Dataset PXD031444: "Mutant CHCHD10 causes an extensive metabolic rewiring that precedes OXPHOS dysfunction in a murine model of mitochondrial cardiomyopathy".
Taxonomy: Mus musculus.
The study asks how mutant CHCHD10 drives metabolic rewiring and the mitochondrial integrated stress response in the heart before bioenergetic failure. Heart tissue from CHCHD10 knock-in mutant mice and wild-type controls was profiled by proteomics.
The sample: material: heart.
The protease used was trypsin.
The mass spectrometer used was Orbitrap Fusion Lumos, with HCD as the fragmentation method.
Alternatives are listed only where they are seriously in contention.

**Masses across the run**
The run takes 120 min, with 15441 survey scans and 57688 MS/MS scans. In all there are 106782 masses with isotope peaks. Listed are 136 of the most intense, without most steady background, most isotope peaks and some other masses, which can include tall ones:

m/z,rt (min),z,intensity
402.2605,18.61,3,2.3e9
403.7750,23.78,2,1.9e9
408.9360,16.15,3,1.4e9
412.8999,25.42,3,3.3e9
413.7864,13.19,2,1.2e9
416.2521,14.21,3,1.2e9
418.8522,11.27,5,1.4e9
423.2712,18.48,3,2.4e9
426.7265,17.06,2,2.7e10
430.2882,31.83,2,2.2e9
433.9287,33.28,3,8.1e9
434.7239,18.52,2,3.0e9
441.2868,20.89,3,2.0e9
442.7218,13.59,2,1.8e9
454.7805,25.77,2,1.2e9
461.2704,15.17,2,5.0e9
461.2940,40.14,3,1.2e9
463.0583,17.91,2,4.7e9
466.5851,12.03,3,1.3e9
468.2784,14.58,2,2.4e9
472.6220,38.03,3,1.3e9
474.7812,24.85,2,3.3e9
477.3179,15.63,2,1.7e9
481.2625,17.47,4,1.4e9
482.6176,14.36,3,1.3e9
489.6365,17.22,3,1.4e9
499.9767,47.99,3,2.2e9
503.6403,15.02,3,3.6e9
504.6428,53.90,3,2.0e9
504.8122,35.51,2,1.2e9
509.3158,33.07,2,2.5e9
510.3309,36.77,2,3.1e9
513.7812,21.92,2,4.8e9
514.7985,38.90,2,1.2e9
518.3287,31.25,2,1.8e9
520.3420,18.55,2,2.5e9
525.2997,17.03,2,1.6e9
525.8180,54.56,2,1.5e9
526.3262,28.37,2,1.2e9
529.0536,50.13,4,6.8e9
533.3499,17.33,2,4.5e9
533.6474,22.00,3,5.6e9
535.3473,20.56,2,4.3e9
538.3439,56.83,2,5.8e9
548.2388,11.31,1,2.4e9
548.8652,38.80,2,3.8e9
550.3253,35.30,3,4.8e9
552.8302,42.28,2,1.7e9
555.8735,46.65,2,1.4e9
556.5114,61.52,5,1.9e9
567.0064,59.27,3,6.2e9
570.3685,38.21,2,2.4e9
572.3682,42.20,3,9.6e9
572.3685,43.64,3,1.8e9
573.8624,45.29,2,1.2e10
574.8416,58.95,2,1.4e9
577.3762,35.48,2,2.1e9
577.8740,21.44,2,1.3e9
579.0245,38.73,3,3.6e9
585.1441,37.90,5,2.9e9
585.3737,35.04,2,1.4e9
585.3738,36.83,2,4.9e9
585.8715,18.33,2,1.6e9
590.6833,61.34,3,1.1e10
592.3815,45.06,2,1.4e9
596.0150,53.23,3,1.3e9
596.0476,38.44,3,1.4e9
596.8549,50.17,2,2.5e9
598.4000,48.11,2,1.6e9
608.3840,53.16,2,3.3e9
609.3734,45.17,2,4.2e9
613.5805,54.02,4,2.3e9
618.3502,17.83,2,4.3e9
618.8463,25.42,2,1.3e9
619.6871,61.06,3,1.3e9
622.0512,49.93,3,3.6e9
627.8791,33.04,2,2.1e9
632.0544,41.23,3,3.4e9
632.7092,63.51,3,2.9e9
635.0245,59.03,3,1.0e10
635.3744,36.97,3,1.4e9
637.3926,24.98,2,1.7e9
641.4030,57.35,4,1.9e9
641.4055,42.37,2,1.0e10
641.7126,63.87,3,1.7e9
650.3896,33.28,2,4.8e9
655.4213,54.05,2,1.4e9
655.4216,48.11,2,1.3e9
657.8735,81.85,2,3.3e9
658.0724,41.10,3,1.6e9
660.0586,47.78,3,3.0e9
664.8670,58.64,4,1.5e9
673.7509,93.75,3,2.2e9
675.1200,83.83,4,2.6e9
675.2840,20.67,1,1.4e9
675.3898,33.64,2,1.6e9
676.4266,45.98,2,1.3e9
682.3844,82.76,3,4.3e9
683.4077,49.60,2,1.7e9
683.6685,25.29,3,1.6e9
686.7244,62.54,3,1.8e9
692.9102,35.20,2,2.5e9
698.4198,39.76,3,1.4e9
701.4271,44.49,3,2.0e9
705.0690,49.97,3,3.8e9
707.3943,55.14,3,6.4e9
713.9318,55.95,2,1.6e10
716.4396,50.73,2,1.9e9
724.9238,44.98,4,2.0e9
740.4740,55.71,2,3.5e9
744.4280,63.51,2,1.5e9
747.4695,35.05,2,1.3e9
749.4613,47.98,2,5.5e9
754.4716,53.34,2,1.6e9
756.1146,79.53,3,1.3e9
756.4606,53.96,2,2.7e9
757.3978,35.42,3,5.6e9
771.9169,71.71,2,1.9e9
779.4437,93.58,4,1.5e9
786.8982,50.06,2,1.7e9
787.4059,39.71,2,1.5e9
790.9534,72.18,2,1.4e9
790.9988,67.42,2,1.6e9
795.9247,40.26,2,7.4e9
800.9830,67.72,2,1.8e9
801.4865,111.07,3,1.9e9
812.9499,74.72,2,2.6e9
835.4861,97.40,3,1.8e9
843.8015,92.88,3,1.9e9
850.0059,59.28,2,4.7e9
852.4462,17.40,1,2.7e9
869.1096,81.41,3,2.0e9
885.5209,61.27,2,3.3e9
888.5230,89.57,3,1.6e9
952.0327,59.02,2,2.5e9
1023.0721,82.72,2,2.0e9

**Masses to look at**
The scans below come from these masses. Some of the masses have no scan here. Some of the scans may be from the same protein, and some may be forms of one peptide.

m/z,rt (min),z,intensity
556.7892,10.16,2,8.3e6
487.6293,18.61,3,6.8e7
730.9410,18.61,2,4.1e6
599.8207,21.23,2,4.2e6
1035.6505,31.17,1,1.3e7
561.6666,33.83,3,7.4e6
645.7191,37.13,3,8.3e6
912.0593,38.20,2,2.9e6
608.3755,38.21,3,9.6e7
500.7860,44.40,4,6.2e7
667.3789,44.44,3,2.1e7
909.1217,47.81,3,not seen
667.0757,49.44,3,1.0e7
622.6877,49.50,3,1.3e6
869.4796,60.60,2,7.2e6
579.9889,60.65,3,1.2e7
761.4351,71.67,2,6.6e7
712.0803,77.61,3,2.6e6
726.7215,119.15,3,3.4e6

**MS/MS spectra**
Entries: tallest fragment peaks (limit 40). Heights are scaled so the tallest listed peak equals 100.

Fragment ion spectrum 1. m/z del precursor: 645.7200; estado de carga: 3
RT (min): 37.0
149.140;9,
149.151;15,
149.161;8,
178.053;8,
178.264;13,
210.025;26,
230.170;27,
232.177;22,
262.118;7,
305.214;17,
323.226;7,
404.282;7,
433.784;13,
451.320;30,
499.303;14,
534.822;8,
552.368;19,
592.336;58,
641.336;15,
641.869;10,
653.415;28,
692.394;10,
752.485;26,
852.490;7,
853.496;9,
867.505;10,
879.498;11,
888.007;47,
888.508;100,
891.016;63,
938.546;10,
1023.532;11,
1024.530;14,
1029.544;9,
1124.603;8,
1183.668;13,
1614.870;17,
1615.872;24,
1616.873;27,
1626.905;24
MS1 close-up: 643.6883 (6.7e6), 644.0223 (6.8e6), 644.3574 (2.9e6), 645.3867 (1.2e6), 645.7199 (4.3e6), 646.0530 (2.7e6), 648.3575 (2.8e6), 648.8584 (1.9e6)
Labelled peaks: intact tag 305.214 | b2^2 433.784 | y1 451.320 | b3^2 499.303 | b4^2 534.822 | y2 552.368 | b5^2 592.336 | b6^2 641.869 | y3 653.415 | b7^2 692.394 | y4 752.485 | y5 867.505 | y6 938.546 | b5 1183.668
Proposed sequence: [+304.2071]-K[+304.2071]EMADVTTK[+304.2071]
Estimated confidence: very strong

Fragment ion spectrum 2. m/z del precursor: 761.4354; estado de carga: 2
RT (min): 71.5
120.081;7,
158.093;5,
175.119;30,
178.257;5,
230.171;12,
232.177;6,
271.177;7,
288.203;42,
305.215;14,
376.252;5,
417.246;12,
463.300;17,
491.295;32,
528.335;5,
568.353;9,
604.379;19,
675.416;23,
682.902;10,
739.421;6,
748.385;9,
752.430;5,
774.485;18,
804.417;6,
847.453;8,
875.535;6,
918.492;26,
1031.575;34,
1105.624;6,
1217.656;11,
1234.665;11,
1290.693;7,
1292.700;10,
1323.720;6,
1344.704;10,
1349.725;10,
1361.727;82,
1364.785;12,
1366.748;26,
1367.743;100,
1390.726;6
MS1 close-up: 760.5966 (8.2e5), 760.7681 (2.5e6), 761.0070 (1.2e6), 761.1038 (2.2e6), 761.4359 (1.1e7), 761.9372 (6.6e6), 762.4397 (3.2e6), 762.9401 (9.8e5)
Labelled peaks: y1-NH3 158.093 | y1 175.119 | y2-NH3 271.177 | y2 288.203 | intact tag 305.215 | y3 417.246 | a1 463.300 | b1 491.295 | b2 604.379 | b3 675.416 | y6 748.385 | precursor-H2O^2 752.430 | b4 774.485 | y7 847.453 | b5 875.535 | y8 918.492 | y9 1031.575 | b7 1105.624 | b8 1234.665
Proposed sequence: [+304.2071]-WIAVTTEEIR
Estimated confidence: very strong

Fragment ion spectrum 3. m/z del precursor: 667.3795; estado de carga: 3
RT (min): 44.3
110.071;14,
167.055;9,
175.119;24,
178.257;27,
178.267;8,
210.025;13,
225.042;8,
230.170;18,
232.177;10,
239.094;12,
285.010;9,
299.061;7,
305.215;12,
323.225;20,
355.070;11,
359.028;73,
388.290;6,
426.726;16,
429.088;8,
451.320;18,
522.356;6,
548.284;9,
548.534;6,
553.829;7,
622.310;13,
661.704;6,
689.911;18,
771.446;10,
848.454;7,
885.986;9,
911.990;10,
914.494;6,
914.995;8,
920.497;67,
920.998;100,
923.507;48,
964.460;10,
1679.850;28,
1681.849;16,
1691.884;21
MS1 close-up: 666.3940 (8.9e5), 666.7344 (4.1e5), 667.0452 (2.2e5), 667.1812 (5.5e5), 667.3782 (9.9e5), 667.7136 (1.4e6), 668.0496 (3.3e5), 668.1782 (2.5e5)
Labelled peaks: imm. H 110.071 | y1 175.119 | intact tag 305.215 | y4 622.310 | precursor-NH3^3 661.704 | b7^2 689.911 | b8^2 771.446 | y7 964.460
Proposed sequence: [+304.2071]-GLK[+304.2071]ENVEYHFR
Estimated confidence: strong

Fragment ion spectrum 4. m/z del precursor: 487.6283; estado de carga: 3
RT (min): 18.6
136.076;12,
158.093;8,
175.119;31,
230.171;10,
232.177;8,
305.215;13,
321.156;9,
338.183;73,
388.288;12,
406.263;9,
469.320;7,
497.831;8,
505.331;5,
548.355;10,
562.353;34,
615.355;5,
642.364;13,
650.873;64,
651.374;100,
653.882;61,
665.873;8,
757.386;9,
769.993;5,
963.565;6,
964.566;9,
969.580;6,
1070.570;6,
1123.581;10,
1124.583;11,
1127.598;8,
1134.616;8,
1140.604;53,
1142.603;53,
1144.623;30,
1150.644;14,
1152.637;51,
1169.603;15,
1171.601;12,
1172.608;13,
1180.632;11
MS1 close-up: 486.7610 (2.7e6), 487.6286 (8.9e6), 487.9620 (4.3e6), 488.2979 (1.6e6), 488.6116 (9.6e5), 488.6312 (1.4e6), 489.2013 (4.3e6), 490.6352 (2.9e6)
Labelled peaks: imm. Y 136.076 | y1-NH3 158.093 | y1 175.119 | intact tag 305.215 | y2-NH3 321.156 | y2 338.183 | b1 406.263 | b3^2 469.320 | b4^2 497.831 | b2 505.331 | b5^2 562.353
Proposed sequence: [+304.2071]-TVK[+304.2071]GEYR
Estimated confidence: very strong

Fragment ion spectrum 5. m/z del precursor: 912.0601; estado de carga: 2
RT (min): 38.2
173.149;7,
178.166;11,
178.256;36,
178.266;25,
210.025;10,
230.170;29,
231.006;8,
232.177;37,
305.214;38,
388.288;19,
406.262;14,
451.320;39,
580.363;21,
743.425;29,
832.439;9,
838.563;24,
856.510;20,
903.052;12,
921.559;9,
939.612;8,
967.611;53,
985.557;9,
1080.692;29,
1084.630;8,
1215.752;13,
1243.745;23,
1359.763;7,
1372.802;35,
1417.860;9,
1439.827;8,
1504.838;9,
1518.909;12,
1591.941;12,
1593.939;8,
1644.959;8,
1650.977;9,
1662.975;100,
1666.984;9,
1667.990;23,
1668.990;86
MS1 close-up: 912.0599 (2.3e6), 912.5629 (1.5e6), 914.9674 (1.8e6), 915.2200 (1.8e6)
Labelled peaks: intact tag 305.214 | b1 406.262 | y1 451.320 | y2 580.363 | y3 743.425 | b2 838.563 | y4 856.510 | precursor-H2O^2 903.052 | a3 939.612 | b3 967.611 | y5 985.557 | b4 1080.692 | b5 1243.745 | b6 1372.802 | y6 1417.860
Proposed sequence: [+304.2071]-TK[+304.2071]ELYEK[+304.2071]
Estimated confidence: very strong

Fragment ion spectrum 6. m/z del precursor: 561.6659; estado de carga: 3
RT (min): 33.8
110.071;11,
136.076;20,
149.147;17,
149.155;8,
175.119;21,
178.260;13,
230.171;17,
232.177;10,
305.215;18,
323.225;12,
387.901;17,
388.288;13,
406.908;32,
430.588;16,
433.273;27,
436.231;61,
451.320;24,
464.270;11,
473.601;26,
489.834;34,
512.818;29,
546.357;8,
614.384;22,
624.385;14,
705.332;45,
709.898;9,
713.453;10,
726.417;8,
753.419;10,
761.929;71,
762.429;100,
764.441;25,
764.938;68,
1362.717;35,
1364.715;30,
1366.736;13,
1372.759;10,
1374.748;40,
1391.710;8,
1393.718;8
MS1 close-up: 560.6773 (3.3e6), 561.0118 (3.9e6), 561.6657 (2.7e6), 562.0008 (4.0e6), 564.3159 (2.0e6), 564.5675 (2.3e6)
Labelled peaks: y1 175.119 | intact tag 305.215 | b1 433.273 | y3 436.231 | b3^2 489.834 | b2 546.357 | b6^2 624.385 | y6 705.332
Proposed sequence: [+304.2071]-QLK[+304.2071]PGDNFR
Estimated confidence: very strong

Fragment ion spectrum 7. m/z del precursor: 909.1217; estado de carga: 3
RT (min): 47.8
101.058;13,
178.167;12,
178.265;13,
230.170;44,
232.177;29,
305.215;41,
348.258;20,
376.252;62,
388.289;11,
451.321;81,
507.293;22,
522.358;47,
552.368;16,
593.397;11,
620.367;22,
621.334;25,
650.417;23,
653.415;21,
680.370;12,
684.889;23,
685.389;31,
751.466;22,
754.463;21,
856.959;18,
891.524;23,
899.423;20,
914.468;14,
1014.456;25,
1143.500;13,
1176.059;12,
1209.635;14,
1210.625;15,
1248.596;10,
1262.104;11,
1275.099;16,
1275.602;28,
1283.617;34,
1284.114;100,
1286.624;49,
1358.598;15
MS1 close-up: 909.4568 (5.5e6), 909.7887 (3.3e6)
Labelled peaks: intact tag 305.215 | a1 348.258 | b1 376.252 | y1 451.321 | b2 507.293 | y2 552.368 | y8^2 620.367 | b3 621.334 | y3 653.415 | y9^2 684.889 | y9^2 iso1 685.389 | y4 754.463 | b5 899.423 | b6 1014.456 | b7 1143.500
Proposed sequence: [+304.2071]-AMNYDDEVDETREVTTTK[+304.2071]
Estimated confidence: very strong

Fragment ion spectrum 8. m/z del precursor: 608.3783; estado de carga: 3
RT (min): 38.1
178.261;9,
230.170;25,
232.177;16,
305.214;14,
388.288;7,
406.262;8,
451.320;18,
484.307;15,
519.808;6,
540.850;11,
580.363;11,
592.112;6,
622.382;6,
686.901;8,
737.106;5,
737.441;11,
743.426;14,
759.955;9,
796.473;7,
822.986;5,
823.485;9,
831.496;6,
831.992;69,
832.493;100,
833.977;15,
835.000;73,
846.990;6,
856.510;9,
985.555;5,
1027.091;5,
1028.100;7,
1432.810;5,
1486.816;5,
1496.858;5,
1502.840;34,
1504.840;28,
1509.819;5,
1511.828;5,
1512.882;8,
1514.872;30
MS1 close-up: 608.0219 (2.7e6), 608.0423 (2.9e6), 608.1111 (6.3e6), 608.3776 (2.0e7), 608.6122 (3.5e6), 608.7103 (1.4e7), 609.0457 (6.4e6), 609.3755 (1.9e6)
The same neutral mass as scan 5, in a different charge state and at about the same time. Recurring here: that scan's b1, y1, y2, y3, y4 and y5.
Labelled peaks: intact tag 305.214 | b1 406.262 | y1 451.320 | b3^2 484.307 | b4^2 540.850 | y2 580.363 | b5^2 622.382 | b6^2 686.901 | y3 743.426 | y4 856.510 | y5 985.555
Proposed sequence: [+304.2071]-TK[+304.2071]ELYEK[+304.2071]
Estimated confidence: very strong

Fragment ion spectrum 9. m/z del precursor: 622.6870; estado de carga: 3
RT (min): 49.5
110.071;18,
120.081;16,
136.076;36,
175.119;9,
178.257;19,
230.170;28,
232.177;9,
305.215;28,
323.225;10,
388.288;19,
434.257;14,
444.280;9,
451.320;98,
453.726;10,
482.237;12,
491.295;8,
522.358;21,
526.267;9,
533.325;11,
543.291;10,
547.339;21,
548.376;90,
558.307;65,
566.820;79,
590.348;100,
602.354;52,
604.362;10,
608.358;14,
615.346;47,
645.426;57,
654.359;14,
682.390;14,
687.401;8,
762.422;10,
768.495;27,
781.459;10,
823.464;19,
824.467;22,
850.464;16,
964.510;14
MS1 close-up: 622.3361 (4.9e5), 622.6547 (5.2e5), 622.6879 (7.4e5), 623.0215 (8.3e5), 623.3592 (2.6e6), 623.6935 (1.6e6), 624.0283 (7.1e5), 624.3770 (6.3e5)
Labelled peaks: imm. F 120.081 | imm. Y 136.076 | intact tag 305.215 | y1 451.320 | y2 522.358 | b3-NH3 602.354 | y3 682.390 | y4 781.459 | b5 823.464
Proposed sequence: K[+304.2071]DAGFYVVC[+57.0215]AK[+304.2071]
Estimated confidence: moderate
Other contenders: [+304.2071]-KDAGFYVVC[+57.0215]AK[+304.2071], very weak
The site of the modification is ambiguous.

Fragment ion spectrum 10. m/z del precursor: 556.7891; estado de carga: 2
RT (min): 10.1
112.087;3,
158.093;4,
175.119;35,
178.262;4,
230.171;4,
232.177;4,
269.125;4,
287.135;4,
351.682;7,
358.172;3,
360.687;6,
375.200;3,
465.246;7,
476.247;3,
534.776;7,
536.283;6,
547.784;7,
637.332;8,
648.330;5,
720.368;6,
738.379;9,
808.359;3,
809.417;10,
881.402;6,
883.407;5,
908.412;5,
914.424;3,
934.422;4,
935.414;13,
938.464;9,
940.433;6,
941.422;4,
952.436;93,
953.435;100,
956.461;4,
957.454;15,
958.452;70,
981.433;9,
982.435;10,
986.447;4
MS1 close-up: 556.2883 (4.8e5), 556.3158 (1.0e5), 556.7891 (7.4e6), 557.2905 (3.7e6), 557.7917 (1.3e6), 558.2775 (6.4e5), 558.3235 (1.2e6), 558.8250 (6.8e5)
Labelled peaks: imm. R-NH3 112.087 | y1-NH3 158.093 | y1 175.119 | y2-NH3 287.135 | y3-NH3 358.172 | y3 375.200 | b1 465.246 | y4 476.247 | b2 536.283 | precursor-H2O^2 547.784 | b3 637.332 | y6 648.330 | b4-H2O 720.368 | b4 738.379 | b5 809.417 | b6 938.464
Proposed sequence: [+304.2071]-C[+57.0215]ATTAER
Estimated confidence: very strong

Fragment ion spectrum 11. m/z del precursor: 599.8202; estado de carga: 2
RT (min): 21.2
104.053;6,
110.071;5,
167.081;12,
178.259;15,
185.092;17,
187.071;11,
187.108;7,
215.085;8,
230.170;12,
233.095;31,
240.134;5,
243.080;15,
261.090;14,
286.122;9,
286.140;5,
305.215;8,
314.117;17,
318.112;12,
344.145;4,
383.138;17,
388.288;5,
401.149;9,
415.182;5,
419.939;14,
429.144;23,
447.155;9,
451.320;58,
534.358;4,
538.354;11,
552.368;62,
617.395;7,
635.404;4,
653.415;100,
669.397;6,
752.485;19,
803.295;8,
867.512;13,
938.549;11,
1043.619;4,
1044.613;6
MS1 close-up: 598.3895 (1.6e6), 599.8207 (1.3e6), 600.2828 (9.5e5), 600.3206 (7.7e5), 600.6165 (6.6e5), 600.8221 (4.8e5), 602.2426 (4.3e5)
Against scan 1, the neutral mass is about 736.51 Da lighter. The peaks in common include scan 1's y1, y2, y3, y4, y5 and y6. Moved by the same mass: that scan's b5 to 447.155 (b4 here).
Labelled peaks: imm. M 104.053 | internal AD 187.071 | a2 233.095 | b2-H2O 243.080 | b2 261.090 | internal ADV 286.140 | intact tag 305.215 | b3-H2O 314.117 | internal MAD 318.112 | b4-H2O 429.144 | b4 447.155 | y1 451.320 | y2-H2O 534.358 | y2 552.368 | y3-H2O 635.404 | y3 653.415 | y4 752.485 | y5 867.512 | y6 938.549
Proposed sequence: EMADVTTK[+304.2071]
Estimated confidence: very strong

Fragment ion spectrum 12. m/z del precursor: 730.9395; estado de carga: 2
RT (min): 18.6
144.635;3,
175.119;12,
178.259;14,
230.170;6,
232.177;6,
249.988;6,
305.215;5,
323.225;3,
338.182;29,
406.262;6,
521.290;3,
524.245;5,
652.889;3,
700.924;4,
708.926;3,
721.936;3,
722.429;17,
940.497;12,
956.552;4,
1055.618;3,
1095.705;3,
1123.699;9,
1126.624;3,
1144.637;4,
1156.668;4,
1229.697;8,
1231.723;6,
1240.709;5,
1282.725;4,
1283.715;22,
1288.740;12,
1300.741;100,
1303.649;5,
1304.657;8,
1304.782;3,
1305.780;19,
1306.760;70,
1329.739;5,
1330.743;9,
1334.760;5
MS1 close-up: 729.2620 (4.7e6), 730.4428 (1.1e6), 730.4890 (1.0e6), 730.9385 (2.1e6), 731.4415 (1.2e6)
Same neutral mass as scan 4, in a different charge state and at about the same time. Recurring here: scan 4's b1, y1 and y2.
Labelled peaks: y1 175.119 | intact tag 305.215 | y2 338.182 | b1 406.262 | y4 524.245 | precursor-H2O^2 721.936 | precursor-NH3^2 722.429 | y5 956.552 | y6 1055.618 | a5 1095.705 | b5 1123.699
Proposed sequence: [+304.2071]-TVK[+304.2071]GEYR
Estimated confidence: very strong

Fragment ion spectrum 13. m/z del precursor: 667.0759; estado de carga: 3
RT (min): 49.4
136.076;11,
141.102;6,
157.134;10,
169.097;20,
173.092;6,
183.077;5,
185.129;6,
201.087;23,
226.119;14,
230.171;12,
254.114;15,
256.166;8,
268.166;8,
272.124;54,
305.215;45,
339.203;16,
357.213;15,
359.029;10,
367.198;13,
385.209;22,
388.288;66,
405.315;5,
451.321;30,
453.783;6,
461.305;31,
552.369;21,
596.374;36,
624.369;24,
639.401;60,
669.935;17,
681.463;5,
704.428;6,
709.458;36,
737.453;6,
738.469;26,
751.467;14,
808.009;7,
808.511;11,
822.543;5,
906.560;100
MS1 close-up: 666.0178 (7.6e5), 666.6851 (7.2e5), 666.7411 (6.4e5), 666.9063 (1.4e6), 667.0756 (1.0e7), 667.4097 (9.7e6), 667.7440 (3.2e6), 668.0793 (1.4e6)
Labelled peaks: imm. Y 136.076 | internal PA-CO 141.102 | internal AI-CO 157.134 | internal PA 169.097 | a2 173.092 | b2-H2O 183.077 | internal AI 185.129 | b2 201.087 | b3-H2O 254.114 | internal AAI 256.166 | internal PAV 268.166 | b3 272.124 | intact tag 305.215 | a4 357.213 | b4-H2O 367.198 | b4 385.209 | y1 451.321 | y6^2 453.783 | y2 552.369 | internal YK[+304.2071] 596.374 | y3 639.401 | y7^2 669.935 | internal LYK[+304.2071] 709.458 | y4 738.469 | y8^2 751.467 | y9^2 808.009 | y9^2 iso1 808.511 | internal ILYK[+304.2071] 822.543 | y6 906.560
Proposed sequence: EAAILYK[+304.2071]PAVSTK[+304.2071]
Estimated confidence: very strong

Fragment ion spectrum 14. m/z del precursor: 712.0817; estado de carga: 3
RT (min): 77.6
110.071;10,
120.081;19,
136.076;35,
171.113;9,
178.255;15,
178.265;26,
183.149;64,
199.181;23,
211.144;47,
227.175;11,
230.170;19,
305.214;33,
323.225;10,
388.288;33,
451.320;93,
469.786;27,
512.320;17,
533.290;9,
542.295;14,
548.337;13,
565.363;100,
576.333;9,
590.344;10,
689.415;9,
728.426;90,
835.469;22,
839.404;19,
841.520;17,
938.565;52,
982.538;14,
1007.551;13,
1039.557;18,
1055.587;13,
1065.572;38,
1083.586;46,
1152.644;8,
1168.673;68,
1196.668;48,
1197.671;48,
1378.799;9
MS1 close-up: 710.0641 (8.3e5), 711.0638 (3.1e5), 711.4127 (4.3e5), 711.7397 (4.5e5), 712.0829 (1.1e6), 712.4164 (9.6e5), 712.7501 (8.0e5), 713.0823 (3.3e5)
Labelled peaks: imm. F 120.081 | imm. Y 136.076 | internal LP-CO 183.149 | a2 199.181 | internal LP 211.144 | b2 227.175 | intact tag 305.214 | y1 451.320 | y5^2 469.786 | b4 512.320 | b9-H2O^2 533.290 | b9^2 542.295 | y2-NH3 548.337 | y2 565.363 | y3 728.426 | b7 835.469 | y5 938.565 | b8 982.538 | a9 1055.587 | b9-H2O 1065.572 | b9 1083.586 | a10 1168.673 | b10 1196.668 | b10 iso1 1197.671
Proposed sequence: LLERPPEFTLPLYNK[+304.2071]
Estimated confidence: very strong

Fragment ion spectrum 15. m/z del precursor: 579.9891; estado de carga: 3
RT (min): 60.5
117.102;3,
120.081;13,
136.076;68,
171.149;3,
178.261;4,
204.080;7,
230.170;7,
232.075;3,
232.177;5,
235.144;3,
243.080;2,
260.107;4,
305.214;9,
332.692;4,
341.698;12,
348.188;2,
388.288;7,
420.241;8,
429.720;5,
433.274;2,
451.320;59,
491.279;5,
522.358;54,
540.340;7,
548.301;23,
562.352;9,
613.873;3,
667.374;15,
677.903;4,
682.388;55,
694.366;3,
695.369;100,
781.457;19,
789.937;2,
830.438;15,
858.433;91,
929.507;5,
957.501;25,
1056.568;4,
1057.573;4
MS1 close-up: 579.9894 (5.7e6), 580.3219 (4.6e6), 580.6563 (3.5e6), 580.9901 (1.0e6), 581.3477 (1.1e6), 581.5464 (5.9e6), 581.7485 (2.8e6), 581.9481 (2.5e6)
Labelled peaks: imm. F 120.081 | imm. Y 136.076 | internal C[+57.0215]A-CO 204.080 | internal C[+57.0215]A 232.075 | internal VC[+57.0215] 260.107 | intact tag 305.214 | y3^2 341.698 | b1 420.241 | y1 451.320 | b2 491.279 | y2 522.358 | b3 548.301 | a4 667.374 | y3 682.388 | b4 695.369 | y4 781.457 | a5 830.438 | b5 858.433 | a6 929.507 | b6 957.501 | b7 1056.568 | b7 iso1 1057.573
Proposed sequence: [+304.2071]-DAGFYVVC[+57.0215]AK[+304.2071]
Estimated confidence: very strong

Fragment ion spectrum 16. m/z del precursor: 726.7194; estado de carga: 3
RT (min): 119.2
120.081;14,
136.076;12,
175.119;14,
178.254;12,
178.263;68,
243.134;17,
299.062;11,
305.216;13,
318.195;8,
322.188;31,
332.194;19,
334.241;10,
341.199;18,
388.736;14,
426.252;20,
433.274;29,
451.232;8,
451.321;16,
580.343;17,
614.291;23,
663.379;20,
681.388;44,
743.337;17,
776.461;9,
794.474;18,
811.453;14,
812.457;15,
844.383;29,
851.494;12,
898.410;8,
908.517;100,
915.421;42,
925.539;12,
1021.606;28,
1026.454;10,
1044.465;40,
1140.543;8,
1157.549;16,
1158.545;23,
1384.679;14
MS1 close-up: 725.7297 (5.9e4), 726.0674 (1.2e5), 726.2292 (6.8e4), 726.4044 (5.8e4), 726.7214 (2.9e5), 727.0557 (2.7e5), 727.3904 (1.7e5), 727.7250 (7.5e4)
Labelled peaks: imm. F 120.081 | imm. Y 136.076 | y1 175.119 | internal LE 243.134 | intact tag 305.216 | y2 322.188 | b1 433.274 | y3 451.232 | b2 580.343 | y4 614.291 | b3-H2O 663.379 | b3 681.388 | y5 743.337 | b4-H2O 776.461 | b4 794.474 | y6 844.383 | b5 851.494 | b6 908.517 | y7 915.421 | b7 1021.606 | y8-H2O 1026.454 | y8 1044.465 | y9 1157.549 | y9 iso1 1158.545 | y12 1384.679
Proposed sequence: [+304.2071]-QFTIGGLLEATEYEFR
Estimated confidence: very strong

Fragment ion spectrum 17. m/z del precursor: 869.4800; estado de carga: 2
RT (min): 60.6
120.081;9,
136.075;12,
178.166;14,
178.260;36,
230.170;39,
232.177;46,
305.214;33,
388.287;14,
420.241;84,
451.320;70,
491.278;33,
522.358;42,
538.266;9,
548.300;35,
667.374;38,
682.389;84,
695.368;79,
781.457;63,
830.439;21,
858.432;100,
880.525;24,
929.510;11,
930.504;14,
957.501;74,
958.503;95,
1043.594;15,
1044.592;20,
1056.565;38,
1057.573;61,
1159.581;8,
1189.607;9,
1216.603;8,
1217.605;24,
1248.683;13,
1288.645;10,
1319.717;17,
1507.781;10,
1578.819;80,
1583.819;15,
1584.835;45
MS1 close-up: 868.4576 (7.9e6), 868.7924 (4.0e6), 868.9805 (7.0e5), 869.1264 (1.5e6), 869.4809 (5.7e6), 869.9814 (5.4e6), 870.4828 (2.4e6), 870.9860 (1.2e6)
The same neutral mass as scan 15, in a different charge state and at about the same time. The peaks in common include scan 15's b4, b5, b6, b7, y1, y2, y3 and y4.
Labelled peaks: imm. F 120.081 | imm. Y 136.075 | intact tag 305.214 | b1 420.241 | y1 451.320 | b2 491.278 | y2 522.358 | b3 548.300 | a4 667.374 | y3 682.389 | b4 695.368 | y4 781.457 | a5 830.439 | b5 858.432 | y5 880.525 | a6 929.510 | b6 957.501 | y6 1043.594 | b7 1056.565 | b8 1216.603
Proposed sequence: [+304.2071]-DAGFYVVC[+57.0215]AK[+304.2071]
Estimated confidence: very strong

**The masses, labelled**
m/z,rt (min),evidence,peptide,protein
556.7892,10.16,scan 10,[+304.2071]-C[+57.0215]ATTAER,Ttn
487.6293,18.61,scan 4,[+304.2071]-TVK[+304.2071]GEYR,Ttn
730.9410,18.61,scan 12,[+304.2071]-TVK[+304.2071]GEYR,Ttn
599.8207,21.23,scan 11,EMADVTTK[+304.2071],Ttn
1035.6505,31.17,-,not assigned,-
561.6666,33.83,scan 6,[+304.2071]-QLK[+304.2071]PGDNFR,Ttn
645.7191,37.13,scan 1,[+304.2071]-K[+304.2071]EMADVTTK[+304.2071],Ttn
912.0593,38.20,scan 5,[+304.2071]-TK[+304.2071]ELYEK[+304.2071],Ttn
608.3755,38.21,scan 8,[+304.2071]-TK[+304.2071]ELYEK[+304.2071],Ttn
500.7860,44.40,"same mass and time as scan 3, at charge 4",[+304.2071]-GLK[+304.2071]ENVEYHFR,Ttn
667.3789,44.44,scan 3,[+304.2071]-GLK[+304.2071]ENVEYHFR,Ttn
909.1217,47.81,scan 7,[+304.2071]-AMNYDDEVDETREVTTTK[+304.2071],Ttn
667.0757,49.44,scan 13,EAAILYK[+304.2071]PAVSTK[+304.2071],Ttn
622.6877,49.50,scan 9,K[+304.2071]DAGFYVVC[+57.0215]AK[+304.2071] (site uncertain),Ttn
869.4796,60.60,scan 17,[+304.2071]-DAGFYVVC[+57.0215]AK[+304.2071],Ttn
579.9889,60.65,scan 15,[+304.2071]-DAGFYVVC[+57.0215]AK[+304.2071],Ttn
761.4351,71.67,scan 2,[+304.2071]-WIAVTTEEIR,Ttn
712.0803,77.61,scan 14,LLERPPEFTLPLYNK[+304.2071],Ttn
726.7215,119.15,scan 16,[+304.2071]-QFTIGGLLEATEYEFR,Ttn

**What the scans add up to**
- Scans 1, 2, 3, 4, 5, 6, 7, 8, 9, 10, 11, 12, 13, 14, 15, 16 and 17: 14 peptides of Titin (Ttn, A2ASS6). These scans cover residues 32080-32090, 32278-32293, 32326-32334, 32660-32669, 32883-32893, 32950-32956, 33010-33027, 33033-33039, 33186-33194, 33473-33487 and 33725-33744 of its 35213 residues.